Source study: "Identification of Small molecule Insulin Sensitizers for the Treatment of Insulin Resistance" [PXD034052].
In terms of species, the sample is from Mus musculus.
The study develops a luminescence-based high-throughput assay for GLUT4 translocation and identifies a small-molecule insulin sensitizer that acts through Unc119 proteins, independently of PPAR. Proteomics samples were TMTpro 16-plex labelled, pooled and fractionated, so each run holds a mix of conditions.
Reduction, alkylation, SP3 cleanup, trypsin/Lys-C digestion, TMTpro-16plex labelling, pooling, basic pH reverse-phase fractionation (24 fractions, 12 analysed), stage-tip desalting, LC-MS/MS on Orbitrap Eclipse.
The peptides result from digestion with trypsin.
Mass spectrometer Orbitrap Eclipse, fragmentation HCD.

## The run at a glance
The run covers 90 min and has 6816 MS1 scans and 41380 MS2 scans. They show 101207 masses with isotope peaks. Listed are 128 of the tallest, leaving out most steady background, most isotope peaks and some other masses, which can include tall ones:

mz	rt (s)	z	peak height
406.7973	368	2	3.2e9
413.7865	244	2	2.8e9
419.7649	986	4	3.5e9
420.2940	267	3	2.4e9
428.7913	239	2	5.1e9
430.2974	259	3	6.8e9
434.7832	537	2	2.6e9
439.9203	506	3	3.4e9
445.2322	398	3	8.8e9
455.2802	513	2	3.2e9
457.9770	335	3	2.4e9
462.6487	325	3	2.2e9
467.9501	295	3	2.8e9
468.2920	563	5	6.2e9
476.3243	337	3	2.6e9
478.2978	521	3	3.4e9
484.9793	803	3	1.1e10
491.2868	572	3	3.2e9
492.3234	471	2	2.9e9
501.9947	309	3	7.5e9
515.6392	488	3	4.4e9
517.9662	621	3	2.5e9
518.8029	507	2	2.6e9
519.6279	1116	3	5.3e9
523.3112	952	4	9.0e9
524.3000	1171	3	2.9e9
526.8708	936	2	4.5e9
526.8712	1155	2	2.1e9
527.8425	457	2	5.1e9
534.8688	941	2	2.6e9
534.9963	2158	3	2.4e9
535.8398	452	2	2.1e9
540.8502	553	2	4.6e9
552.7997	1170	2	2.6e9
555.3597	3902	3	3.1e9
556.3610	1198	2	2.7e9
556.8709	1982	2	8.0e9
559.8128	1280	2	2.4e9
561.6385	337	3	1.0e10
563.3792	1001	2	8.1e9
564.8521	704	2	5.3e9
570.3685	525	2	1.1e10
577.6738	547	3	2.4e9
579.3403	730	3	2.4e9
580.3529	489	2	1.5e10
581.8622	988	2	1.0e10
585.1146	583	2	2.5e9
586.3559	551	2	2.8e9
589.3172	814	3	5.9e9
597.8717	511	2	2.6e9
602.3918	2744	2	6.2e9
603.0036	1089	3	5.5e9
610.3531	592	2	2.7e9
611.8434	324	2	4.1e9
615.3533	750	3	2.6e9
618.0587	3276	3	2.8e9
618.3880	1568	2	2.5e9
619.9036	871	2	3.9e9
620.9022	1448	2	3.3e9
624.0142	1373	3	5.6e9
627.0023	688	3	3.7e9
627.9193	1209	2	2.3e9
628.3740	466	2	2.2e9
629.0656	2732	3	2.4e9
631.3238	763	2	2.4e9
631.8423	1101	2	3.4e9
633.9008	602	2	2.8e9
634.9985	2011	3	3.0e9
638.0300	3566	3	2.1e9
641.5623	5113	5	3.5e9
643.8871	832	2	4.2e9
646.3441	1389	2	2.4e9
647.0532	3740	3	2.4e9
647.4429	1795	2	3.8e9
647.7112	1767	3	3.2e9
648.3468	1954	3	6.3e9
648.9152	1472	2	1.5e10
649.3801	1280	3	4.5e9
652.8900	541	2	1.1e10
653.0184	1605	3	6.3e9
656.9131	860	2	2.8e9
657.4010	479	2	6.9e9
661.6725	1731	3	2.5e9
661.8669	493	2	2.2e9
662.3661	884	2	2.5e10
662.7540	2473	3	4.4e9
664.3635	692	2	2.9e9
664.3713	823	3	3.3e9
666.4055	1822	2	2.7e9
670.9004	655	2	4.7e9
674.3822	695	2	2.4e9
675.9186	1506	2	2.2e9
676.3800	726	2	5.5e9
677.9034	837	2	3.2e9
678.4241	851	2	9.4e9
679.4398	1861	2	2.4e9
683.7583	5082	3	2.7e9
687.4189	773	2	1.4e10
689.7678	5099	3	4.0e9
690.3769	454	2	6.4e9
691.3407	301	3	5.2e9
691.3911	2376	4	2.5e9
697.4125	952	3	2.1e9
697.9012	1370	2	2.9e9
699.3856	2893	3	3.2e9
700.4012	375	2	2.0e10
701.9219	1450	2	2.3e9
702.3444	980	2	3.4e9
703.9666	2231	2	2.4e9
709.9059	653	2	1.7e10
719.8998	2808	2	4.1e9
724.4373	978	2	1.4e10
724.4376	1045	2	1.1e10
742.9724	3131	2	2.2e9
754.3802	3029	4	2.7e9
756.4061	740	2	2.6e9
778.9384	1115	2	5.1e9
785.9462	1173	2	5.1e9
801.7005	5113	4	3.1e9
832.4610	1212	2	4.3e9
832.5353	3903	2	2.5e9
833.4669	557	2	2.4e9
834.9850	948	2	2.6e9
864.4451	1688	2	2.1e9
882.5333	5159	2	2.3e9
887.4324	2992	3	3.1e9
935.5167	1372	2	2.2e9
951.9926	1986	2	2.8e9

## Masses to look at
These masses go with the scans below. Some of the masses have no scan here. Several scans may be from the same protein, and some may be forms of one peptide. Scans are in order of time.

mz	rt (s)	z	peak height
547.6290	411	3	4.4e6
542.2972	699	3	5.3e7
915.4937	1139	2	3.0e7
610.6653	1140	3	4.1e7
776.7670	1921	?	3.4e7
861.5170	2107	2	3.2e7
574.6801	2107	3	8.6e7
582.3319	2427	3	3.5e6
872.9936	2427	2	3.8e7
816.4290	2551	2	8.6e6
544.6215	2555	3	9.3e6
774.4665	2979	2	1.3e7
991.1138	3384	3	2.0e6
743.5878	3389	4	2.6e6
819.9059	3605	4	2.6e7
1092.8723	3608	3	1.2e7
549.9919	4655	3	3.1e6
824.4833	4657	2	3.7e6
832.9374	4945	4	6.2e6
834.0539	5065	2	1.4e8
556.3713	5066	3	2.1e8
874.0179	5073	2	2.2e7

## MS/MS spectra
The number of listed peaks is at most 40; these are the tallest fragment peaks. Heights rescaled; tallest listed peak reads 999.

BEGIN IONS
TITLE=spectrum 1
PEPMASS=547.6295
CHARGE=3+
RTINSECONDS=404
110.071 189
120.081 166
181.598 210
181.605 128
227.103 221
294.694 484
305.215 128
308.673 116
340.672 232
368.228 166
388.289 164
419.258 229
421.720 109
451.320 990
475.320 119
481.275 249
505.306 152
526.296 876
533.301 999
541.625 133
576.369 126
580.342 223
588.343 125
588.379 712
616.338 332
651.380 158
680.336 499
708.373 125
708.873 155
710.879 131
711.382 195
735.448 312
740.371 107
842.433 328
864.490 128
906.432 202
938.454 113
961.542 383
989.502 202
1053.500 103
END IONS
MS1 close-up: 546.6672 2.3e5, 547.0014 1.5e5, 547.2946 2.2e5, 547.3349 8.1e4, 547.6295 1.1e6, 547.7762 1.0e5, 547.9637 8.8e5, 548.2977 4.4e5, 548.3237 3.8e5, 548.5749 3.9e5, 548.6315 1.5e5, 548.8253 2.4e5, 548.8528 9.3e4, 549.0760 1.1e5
Candidate: [TMTpro]-NNM[Oxidation]PEFHK[TMTpro]
Probability: 0.99
Also possible: nothing close
From: Cilia- and flagella-associated protein 418 (Cfap418, Q3UJP5)
Annotation: 110.071: imm. H; 120.081: imm. F; 227.103: int(PE); 294.694: y2^2; 305.215: cleaved tag; 368.228: y3^2; 419.258: b1; 451.320: y1; 481.275: y5^2; 505.306: a2; 526.296: p-64^3; 533.301: b2; 541.625: p-18^3; 588.379: y2; 616.338: b3-64; 680.336: b3; 735.448: y3; 842.433: b5-64; 864.490: y4; 906.432: b5; 961.542: y5; 989.502: b6-64; 1053.500: b6

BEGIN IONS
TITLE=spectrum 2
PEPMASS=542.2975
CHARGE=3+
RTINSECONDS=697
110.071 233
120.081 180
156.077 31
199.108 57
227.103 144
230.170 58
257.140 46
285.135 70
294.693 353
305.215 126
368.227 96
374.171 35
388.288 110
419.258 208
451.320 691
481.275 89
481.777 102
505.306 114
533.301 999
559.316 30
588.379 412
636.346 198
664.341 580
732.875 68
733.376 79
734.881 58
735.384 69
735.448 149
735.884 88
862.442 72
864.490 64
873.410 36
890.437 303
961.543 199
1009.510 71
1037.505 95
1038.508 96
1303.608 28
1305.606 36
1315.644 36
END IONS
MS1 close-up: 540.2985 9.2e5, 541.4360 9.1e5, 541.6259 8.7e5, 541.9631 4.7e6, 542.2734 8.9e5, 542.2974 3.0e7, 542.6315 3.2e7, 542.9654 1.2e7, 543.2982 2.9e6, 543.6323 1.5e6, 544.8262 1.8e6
Against scan 1, this peptide measures about 16.00 Da lighter. The peaks in common include that scan's y1, y2, y2^2, y3, y3^2, y4, y5 and y5^2. Moved by the same mass: scan 1's b3 to 664.341, b5 to 890.437, b6 to 1037.505.
Candidate: [TMTpro]-NNMPEFHK[TMTpro]
Probability: 0.99
Also possible: nothing close
From: Cilia- and flagella-associated protein 418 (Cfap418, Q3UJP5)
Annotation: 110.071: imm. H; 120.081: imm. F; 199.108: int(PE-28); 227.103: int(PE); 257.140: int(FH-28); 285.135: int(FH); 294.693: y2^2; 305.215: cleaved tag; 368.227: y3^2; 374.171: int(PEF); 419.258: b1; 451.320: y1; 481.275: y5^2; 481.777: y5^2 13C; 505.306: a2; 533.301: b2; 588.379: y2; 636.346: a3; 664.341: b3; 735.448: y3; 862.442: a5; 864.490: y4; 873.410: b5-17; 890.437: b5; 961.543: y5; 1009.510: a6; 1037.505: b6; 1038.508: b6 13C

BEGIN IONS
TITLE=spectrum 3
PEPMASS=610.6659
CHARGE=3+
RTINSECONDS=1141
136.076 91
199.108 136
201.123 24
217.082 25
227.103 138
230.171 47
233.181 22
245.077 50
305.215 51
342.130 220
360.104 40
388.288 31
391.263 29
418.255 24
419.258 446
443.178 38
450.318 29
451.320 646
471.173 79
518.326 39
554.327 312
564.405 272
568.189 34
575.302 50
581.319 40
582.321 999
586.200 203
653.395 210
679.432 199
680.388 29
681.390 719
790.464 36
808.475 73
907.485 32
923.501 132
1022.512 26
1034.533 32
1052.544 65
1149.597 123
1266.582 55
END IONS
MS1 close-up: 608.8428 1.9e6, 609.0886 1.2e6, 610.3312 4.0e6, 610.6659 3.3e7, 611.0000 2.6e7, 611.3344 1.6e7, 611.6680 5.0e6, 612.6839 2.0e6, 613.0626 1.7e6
Candidate: [TMTpro]-NYVPEDEDLK[TMTpro]
Probability: 0.99
Also possible: nothing close
From: Coiled-coil domain-containing protein 12 (Ccdc12, Q8R344)
Annotation: 136.076: imm. Y; 199.108: int(PE-28); 217.082: int(ED-28); 227.103: int(PE); 245.077: int(ED); 305.215: cleaved tag; 342.130: int(PED); 360.104: int(DED); 391.263: a1; 419.258: b1; 451.320: y1; 471.173: int(PEDE); 554.327: a2; 564.405: y2; 575.302: y7^2; 582.321: b2; 586.200: int(PEDED); 653.395: a3; 679.432: y3; 681.390: b3; 790.464: y4-18; 808.475: y4; 907.485: b5; 923.501: y5; 1022.512: b6; 1034.533: y6-18; 1052.544: y6; 1149.597: y7; 1266.582: b8

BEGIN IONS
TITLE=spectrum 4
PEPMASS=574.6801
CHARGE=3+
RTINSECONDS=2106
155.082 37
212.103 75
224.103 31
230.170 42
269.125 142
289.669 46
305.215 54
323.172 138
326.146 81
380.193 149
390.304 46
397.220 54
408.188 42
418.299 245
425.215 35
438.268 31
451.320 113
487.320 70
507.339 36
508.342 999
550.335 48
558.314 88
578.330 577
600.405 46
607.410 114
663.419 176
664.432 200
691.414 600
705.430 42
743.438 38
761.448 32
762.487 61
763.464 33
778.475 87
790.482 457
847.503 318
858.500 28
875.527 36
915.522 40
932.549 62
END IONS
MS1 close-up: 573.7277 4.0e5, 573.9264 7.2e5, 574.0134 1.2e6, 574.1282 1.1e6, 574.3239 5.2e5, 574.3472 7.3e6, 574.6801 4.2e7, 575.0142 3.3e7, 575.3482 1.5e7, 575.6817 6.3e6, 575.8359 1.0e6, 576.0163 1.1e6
Candidate: [TMTpro]-IC[Carbamidomethyl]IVGPNGVGK[TMTpro]
Probability: 0.99
Also possible: nothing close
From: ATP-binding cassette sub-family F member 1 (Abcf1, Q6P542)
Annotation: 155.082: int(GP); 212.103: int(PN); 269.125: int(GPN); 305.215: cleaved tag; 326.146: int(GPNG); 390.304: a1; 418.299: b1; 425.215: int(PNGVG); 438.268: y6^2; 451.320: y1; 508.342: y2; 550.335: a2; 578.330: b2; 607.410: y3; 663.419: a3; 664.432: y4; 691.414: b3; 761.448: y5-17; 762.487: a4; 778.475: y5; 790.482: b4; 847.503: b5; 858.500: y6-17; 875.527: y6; 915.522: y7-17; 932.549: y7

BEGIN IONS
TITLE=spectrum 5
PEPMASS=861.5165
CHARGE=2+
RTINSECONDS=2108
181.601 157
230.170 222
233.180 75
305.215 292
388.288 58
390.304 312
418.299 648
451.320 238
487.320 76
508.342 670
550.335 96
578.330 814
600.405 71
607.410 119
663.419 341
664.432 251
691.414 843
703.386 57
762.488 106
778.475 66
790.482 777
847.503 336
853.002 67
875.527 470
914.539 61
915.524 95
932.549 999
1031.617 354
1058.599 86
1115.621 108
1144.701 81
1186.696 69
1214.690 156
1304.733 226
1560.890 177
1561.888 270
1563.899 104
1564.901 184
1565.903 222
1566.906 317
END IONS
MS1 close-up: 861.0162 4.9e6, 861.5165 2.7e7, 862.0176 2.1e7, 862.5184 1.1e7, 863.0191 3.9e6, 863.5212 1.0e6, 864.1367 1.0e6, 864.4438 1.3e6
The same neutral mass as scan 4, in a different charge state and at about the same time. The peaks in common include that scan's b5, y1, y2, y3, y4, y5, y6 and y7.
Candidate: [TMTpro]-IC[Carbamidomethyl]IVGPNGVGK[TMTpro]
Probability: 0.99
Also possible: nothing close
From: ATP-binding cassette sub-family F member 1 (Abcf1, Q6P542)
Annotation: 305.215: cleaved tag; 390.304: a1; 418.299: b1; 451.320: y1; 508.342: y2; 550.335: a2; 578.330: b2; 607.410: y3; 663.419: a3; 664.432: y4; 691.414: b3; 762.488: a4; 778.475: y5; 790.482: b4; 847.503: b5; 853.002: p-17^2; 875.527: y6; 915.524: y7-17; 932.549: y7; 1031.617: y8; 1058.599: b7; 1115.621: b8; 1144.701: y9; 1186.696: a9; 1214.690: b9; 1304.733: y10

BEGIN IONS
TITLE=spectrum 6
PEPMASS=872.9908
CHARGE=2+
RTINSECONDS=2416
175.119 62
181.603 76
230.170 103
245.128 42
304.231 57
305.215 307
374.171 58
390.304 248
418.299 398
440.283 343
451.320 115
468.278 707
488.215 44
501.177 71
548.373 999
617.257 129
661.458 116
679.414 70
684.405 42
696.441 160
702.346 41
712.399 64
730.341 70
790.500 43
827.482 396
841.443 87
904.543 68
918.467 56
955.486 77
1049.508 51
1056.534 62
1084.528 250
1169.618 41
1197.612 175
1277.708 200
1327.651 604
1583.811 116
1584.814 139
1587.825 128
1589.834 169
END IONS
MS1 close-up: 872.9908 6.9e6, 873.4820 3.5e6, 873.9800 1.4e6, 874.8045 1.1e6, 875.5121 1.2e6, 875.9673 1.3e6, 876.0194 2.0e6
Candidate: [TMTpro]-YPFENELPK[TMTpro]
Probability: 0.99
Also possible: nothing close
From: Carboxypeptidase D (Cpd, O89001)
Annotation: 245.128: int(PF); 305.215: cleaved tag; 374.171: int(PFE); 440.283: a1; 451.320: y1; 468.278: b1; 488.215: int(PFEN); 548.373: y2; 617.257: int(PFENE); 661.458: y3; 684.405: a3; 712.399: b3; 730.341: int(PFENEL); 790.500: y4; 841.443: b4; 904.543: y5; 955.486: b5; 1056.534: a6; 1084.528: b6; 1169.618: a7; 1197.612: b7; 1277.708: y8
Apparently also in the isolation window: [TMTpro]-IPC[Carbamidomethyl]QDMPPTLIR (2+), giving 175.119: y1; 696.441: y6; 827.482: y7; 918.467: b5; 1049.508: b6; 1327.651: y11

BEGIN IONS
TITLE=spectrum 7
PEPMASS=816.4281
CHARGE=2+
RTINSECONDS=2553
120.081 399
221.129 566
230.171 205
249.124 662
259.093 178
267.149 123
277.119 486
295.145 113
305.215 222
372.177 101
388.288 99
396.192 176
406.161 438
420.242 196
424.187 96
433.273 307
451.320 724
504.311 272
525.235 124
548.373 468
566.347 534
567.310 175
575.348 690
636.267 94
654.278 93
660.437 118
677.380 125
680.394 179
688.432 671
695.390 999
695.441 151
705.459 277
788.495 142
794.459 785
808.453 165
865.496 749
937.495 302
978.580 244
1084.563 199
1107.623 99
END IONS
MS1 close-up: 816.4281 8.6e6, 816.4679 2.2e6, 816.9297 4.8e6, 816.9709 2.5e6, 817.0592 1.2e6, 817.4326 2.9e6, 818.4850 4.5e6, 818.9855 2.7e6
Candidate: TFFEELAVEDK[TMTpro]
Probability: 0.99
Also possible: nothing close
From: ATP-binding cassette sub-family F member 1 (Abcf1, Q6P542)
Annotation: 120.081: imm. F; 221.129: a2; 249.124: b2; 259.093: int(EE); 267.149: int(FF-28); 277.119: int(FE); 295.145: int(FF); 305.215: cleaved tag; 372.177: int(EEL); 396.192: b3; 406.161: int(FEE); 424.187: int(FFE); 451.320: y1; 525.235: b4; 566.347: y2; 636.267: b5-18; 654.278: b5; 677.380: y3-18; 695.390: y3; 794.459: y4; 865.496: y5; 978.580: y6; 1107.623: y7

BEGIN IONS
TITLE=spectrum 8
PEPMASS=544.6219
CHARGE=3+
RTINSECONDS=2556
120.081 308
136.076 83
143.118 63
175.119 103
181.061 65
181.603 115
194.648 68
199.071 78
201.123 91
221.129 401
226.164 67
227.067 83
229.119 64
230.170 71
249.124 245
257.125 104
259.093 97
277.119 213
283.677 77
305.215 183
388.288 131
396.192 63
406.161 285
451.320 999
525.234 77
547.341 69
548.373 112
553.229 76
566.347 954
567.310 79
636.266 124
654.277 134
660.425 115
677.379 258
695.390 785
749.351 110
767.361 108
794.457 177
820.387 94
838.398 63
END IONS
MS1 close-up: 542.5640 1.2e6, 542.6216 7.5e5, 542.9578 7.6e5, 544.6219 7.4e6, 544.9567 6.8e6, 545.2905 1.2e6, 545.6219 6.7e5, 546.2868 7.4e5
The same neutral mass as scan 7, in a different charge state and at about the same time. Shared peaks include scan 7's b2, b3, b4, b5, y1, y2, y3 and y4.
Candidate: TFFEELAVEDK[TMTpro]
Probability: 0.99
Also possible: nothing close
From: ATP-binding cassette sub-family F member 1 (Abcf1, Q6P542)
Annotation: 120.081: imm. F; 201.123: int(VE-28); 221.129: a2; 226.164: y1^2; 229.119: int(VE); 249.124: b2; 259.093: int(EE); 277.119: int(FE); 283.677: y2^2; 305.215: cleaved tag; 396.192: b3; 406.161: int(FEE); 451.320: y1; 525.234: b4; 553.229: int(FFEE); 566.347: y2; 636.266: b5-18; 654.277: b5; 677.379: y3-18; 695.390: y3; 749.351: b6-18; 767.361: b6; 794.457: y4; 820.387: b7-18; 838.398: b7

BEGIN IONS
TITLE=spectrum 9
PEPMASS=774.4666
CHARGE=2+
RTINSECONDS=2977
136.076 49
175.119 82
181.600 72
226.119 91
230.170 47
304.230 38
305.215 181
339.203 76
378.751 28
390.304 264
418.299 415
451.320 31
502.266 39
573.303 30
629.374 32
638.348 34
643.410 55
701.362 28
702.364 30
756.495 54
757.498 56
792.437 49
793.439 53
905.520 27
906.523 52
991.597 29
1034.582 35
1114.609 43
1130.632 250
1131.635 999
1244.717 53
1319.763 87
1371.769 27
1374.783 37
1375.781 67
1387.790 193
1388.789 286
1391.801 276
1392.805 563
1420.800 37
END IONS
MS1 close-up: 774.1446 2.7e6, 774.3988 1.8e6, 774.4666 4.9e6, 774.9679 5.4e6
Candidate: [TMTpro]-LPQIYAQLAAR
Probability: 0.99
Also possible: nothing close
From: Solute carrier family 66 member 3 (Slc66a3, Q8C6U2)
Annotation: 136.076: imm. Y; 175.119: y1; 305.215: cleaved tag; 339.203: int(PQI); 390.304: a1; 418.299: b1; 502.266: int(PQIY); 573.303: int(PQIYA); 629.374: y6; 643.410: b3; 701.362: int(PQIYAQ); 756.495: b4; 792.437: y7; 905.520: y8; 1130.632: y10

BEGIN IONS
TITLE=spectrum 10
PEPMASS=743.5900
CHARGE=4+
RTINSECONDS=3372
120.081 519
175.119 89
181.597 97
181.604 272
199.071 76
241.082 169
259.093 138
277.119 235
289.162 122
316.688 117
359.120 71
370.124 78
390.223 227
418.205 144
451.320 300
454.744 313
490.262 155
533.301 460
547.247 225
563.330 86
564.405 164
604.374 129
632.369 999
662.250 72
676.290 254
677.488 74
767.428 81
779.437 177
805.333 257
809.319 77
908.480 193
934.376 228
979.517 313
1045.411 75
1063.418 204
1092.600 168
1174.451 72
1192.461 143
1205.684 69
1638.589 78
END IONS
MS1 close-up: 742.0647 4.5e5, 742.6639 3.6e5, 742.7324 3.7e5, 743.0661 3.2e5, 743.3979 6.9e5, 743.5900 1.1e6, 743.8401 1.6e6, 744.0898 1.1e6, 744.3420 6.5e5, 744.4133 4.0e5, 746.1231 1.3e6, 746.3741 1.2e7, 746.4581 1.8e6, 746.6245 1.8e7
Candidate: [TMTpro]-GGNVFEALIQDDSEEEEEEEENR
Probability: 0.99
Also possible: nothing close
From: ATP-binding cassette sub-family F member 1 (Abcf1, Q6P542)
Annotation: 120.081: imm. F; 175.119: y1; 241.082: int(EE-18); 259.093: int(EE); 277.119: int(FE); 289.162: y2; 359.120: int(QDD); 418.205: y3; 533.301: b3; 547.247: y4; 604.374: a4; 632.369: b4; 676.290: y5; 779.437: b5; 805.333: y6; 908.480: b6; 934.376: y7; 979.517: b7; 1045.411: y8-18; 1063.418: y8; 1092.600: b8; 1174.451: y9-18; 1192.461: y9; 1205.684: b9; 1638.589: y13

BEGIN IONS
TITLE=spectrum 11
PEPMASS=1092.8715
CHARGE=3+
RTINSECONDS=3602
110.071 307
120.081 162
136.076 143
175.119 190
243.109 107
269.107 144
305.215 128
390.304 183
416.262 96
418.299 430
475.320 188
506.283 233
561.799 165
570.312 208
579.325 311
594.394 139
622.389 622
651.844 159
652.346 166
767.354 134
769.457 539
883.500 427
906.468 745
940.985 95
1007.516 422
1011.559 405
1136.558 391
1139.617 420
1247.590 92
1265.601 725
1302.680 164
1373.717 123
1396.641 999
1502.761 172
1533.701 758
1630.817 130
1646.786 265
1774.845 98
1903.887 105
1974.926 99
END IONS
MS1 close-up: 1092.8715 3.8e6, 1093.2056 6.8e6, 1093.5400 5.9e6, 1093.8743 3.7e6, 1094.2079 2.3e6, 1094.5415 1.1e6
Candidate: [TMTpro]-IGFFNQQYAEQLHMEETPTEYLQR
Probability: 0.99
Also possible: nothing close
From: ATP-binding cassette sub-family F member 1 (Abcf1, Q6P542)
Annotation: 110.071: imm. H; 120.081: imm. F; 136.076: imm. Y; 175.119: y1; 243.109: int(NQ); 269.107: int(HM); 305.215: cleaved tag; 390.304: a1; 416.262: y3; 418.299: b1; 475.320: b2; 579.325: y4; 594.394: a3; 622.389: b3; 767.354: y12^2; 769.457: b4; 883.500: b5; 906.468: y7; 940.985: b13^2; 1007.516: y8; 1011.559: b6; 1136.558: y9; 1139.617: b7; 1247.590: y10-18; 1265.601: y10; 1302.680: b8; 1373.717: b9; 1396.641: y11; 1502.761: b10; 1533.701: y12; 1630.817: b11; 1646.786: y13; 1774.845: y14; 1903.887: y15; 1974.926: y16

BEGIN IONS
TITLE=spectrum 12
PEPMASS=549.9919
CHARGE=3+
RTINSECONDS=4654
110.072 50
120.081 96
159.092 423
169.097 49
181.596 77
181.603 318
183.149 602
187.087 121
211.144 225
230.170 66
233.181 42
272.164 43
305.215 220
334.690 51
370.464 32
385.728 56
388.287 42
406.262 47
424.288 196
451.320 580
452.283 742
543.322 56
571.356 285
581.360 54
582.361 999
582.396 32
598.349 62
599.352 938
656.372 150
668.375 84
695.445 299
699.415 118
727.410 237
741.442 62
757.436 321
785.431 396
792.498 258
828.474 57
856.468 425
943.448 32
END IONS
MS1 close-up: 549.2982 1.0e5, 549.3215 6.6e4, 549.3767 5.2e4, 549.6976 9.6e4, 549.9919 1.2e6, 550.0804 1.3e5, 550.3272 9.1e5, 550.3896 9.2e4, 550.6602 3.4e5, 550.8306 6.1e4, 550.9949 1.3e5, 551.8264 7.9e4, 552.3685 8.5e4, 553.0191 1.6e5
Candidate: [TMTpro]-FFWAPIMK[TMTpro]
Probability: 0.99
Also possible: nothing close
From: Mitochondrial pyruvate carrier 2 (Mpc2, Q9D023)
Annotation: 120.081: imm. F; 159.092: imm. W; 169.097: int(AP); 183.149: int(PI-28); 211.144: int(PI); 305.215: cleaved tag; 424.288: a1; 451.320: y1; 452.283: b1; 571.356: a2; 582.361: y2; 599.352: b2; 695.445: y3; 757.436: a3; 785.431: b3; 792.498: y4; 828.474: a4; 856.468: b4

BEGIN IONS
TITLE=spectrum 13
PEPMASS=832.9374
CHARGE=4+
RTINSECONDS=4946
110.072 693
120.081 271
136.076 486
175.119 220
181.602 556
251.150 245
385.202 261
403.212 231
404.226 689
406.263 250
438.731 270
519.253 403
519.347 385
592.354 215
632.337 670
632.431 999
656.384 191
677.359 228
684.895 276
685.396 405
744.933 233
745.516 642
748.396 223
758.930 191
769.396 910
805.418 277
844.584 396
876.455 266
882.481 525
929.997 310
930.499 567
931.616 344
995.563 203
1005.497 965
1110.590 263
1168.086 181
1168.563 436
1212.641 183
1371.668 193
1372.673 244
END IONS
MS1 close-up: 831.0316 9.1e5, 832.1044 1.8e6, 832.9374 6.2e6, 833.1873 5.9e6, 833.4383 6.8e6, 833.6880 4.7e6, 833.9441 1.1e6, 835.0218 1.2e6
Candidate: [TMTpro]-TLLIVSHDQGFLDDVC[Carbamidomethyl]TDIIHLDTQR
Probability: 0.99
Also possible: nothing close
From: ATP-binding cassette sub-family F member 1 (Abcf1, Q6P542)
Annotation: 110.072: imm. H; 120.081: imm. F; 175.119: y1; 251.150: int(IH); 385.202: y6^2; 404.226: y3; 406.263: b1; 519.253: y4; 519.347: b2; 592.354: b8^2; 632.337: y5; 632.431: b3; 656.384: b9^2; 684.895: b10^2; 685.396: b10^2 13C; 745.516: b4; 769.396: y6; 844.584: b5; 882.481: y7; 929.997: b14^2; 930.499: b14^2 13C; 931.616: b6; 995.563: y8; 1110.590: y9; 1371.668: y11; 1372.673: y11 13C

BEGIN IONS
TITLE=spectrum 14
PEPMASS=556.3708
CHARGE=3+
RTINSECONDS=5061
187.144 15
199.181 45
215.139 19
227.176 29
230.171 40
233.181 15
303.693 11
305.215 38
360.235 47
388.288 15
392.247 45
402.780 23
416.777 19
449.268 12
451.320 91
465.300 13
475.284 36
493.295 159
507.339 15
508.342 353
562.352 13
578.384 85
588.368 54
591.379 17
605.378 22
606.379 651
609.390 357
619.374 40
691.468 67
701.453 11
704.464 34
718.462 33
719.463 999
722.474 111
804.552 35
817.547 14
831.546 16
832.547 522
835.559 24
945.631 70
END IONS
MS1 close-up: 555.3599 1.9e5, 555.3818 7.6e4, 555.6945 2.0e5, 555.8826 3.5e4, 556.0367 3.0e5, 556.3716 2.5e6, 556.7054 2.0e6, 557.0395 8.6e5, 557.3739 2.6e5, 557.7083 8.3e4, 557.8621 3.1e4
Candidate: [TMTpro]-STLLLLLTGK[TMTpro]
Probability: 0.99
Also possible: nothing close
From: ATP-binding cassette sub-family F member 1 (Abcf1, Q6P542)
Annotation: 187.144: int(TL-28); 199.181: int(LL-28); 215.139: int(TL); 227.176: int(LL); 305.215: cleaved tag; 392.247: b1; 451.320: y1; 465.300: a2; 475.284: b2-18; 493.295: b2; 508.342: y2; 578.384: a3; 588.368: b3-18; 591.379: y3-18; 606.379: b3; 609.390: y3; 691.468: a4; 701.453: b4-18; 704.464: y4-18; 719.463: b4; 722.474: y4; 804.552: a5; 817.547: y5-18; 832.547: b5; 835.559: y5; 945.631: b6

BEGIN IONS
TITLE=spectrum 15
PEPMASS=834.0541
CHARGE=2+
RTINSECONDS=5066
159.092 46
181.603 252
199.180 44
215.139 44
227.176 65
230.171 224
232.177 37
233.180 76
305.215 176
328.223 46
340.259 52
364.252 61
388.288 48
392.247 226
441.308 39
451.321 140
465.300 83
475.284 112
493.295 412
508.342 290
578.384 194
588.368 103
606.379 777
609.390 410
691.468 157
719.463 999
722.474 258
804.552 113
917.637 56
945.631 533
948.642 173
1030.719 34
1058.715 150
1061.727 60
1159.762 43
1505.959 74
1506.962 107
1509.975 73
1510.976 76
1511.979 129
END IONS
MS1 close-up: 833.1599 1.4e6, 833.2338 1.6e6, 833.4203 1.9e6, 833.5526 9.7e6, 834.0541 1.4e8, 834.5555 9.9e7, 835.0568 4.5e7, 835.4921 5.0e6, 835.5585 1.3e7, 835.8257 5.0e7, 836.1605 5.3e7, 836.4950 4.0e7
Same neutral mass as scan 14, at another charge and at about the same time. The peaks in common include that scan's b2, b3, b4, b6, y1, y2, y3 and y4.
Candidate: [TMTpro]-STLLLLLTGK[TMTpro]
Probability: 0.99
Also possible: nothing close
From: ATP-binding cassette sub-family F member 1 (Abcf1, Q6P542)
Annotation: 199.180: int(LL-28); 215.139: int(TL); 227.176: int(LL); 305.215: cleaved tag; 328.223: int(TLL); 340.259: int(LLL); 364.252: a1; 392.247: b1; 441.308: int(TLLL); 451.321: y1; 465.300: a2; 475.284: b2-18; 493.295: b2; 508.342: y2; 578.384: a3; 588.368: b3-18; 606.379: b3; 609.390: y3; 691.468: a4; 719.463: b4; 722.474: y4; 917.637: a6; 945.631: b6; 948.642: y6; 1030.719: a7; 1058.715: b7; 1061.727: y7; 1159.762: b8

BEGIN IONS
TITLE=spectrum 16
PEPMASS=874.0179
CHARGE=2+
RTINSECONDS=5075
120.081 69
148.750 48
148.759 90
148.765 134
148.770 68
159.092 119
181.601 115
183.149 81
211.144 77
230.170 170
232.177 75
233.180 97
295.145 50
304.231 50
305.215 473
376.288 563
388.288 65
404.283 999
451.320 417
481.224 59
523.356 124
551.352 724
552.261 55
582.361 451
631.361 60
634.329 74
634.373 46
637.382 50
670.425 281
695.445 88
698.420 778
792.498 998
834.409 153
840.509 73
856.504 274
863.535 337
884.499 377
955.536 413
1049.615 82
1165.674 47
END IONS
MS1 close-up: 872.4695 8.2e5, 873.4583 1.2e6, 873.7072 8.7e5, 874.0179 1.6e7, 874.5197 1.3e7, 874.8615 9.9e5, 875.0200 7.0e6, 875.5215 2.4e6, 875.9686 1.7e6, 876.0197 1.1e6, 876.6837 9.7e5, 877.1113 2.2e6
Relative to scan 12, the neutral mass is about 99.07 Da heavier. Shared peaks include that scan's y1, y2, y3 and y4. Shifted by that mass: scan 12's b1 to 551.352 (b2 here), b2 to 698.420 (b3 here), b3 to 884.499 (b4 here), b4 to 955.536 (b5 here).
Candidate: [TMTpro]-VFFWAPIMK[TMTpro]
Probability: 0.99
Also possible: nothing close
From: Mitochondrial pyruvate carrier 2 (Mpc2, Q9D023)
Annotation: 120.081: imm. F; 159.092: imm. W; 183.149: int(PI-28); 211.144: int(PI); 295.145: int(FF); 305.215: cleaved tag; 376.288: a1; 404.283: b1; 451.320: y1; 481.224: int(FFW); 523.356: a2; 551.352: b2; 552.261: int(FFWA); 582.361: y2; 670.425: a3; 695.445: y3; 698.420: b3; 792.498: y4; 856.504: a4; 863.535: y5; 884.499: b4; 955.536: b5; 1049.615: y6; 1165.674: b7

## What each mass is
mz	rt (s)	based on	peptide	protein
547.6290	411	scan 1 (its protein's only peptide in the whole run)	[TMTpro]-NNM[Oxidation]PEFHK[TMTpro]	Cfap418 (rests on one peptide)
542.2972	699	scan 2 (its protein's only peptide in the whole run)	[TMTpro]-NNMPEFHK[TMTpro]	Cfap418 (rests on one peptide)
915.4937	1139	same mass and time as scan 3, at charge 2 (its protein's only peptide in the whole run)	[TMTpro]-NYVPEDEDLK[TMTpro]	Ccdc12 (rests on one peptide)
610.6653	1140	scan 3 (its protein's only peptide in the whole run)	[TMTpro]-NYVPEDEDLK[TMTpro]	Ccdc12 (rests on one peptide)
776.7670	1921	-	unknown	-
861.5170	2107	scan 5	[TMTpro]-IC[Carbamidomethyl]IVGPNGVGK[TMTpro]	Abcf1
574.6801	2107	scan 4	[TMTpro]-IC[Carbamidomethyl]IVGPNGVGK[TMTpro]	Abcf1
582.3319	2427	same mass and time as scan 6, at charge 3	[TMTpro]-YPFENELPK[TMTpro]	Cpd
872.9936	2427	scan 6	[TMTpro]-YPFENELPK[TMTpro]	Cpd
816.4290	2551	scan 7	TFFEELAVEDK[TMTpro]	Abcf1
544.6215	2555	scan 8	TFFEELAVEDK[TMTpro]	Abcf1
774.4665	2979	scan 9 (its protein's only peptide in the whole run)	[TMTpro]-LPQIYAQLAAR	Slc66a3 (rests on one peptide)
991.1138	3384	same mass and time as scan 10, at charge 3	[TMTpro]-GGNVFEALIQDDSEEEEEEEENR	Abcf1
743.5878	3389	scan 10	[TMTpro]-GGNVFEALIQDDSEEEEEEEENR	Abcf1
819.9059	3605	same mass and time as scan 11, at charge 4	[TMTpro]-IGFFNQQYAEQLHMEETPTEYLQR	Abcf1
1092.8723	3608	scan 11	[TMTpro]-IGFFNQQYAEQLHMEETPTEYLQR	Abcf1
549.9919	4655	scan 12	[TMTpro]-FFWAPIMK[TMTpro]	Mpc2
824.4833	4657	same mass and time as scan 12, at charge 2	[TMTpro]-FFWAPIMK[TMTpro]	Mpc2
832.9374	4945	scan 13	[TMTpro]-TLLIVSHDQGFLDDVC[Carbamidomethyl]TDIIHLDTQR	Abcf1
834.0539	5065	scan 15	[TMTpro]-STLLLLLTGK[TMTpro]	Abcf1
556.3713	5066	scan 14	[TMTpro]-STLLLLLTGK[TMTpro]	Abcf1
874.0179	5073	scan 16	[TMTpro]-VFFWAPIMK[TMTpro]	Mpc2

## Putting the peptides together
- Scans 4, 5, 7, 8, 10, 11, 13, 14 and 15: 6 peptides of ATP-binding cassette sub-family F member 1 (Abcf1, Q6P542). These scans cover residues 40-50, 126-148, 492-517, 646-666 and 682-705 of its 837 residues.
- Scans 12 and 16: 2 peptides of Mitochondrial pyruvate carrier 2 (Mpc2, Q9D023). These scans cover residues 41-49 of its 127 residues.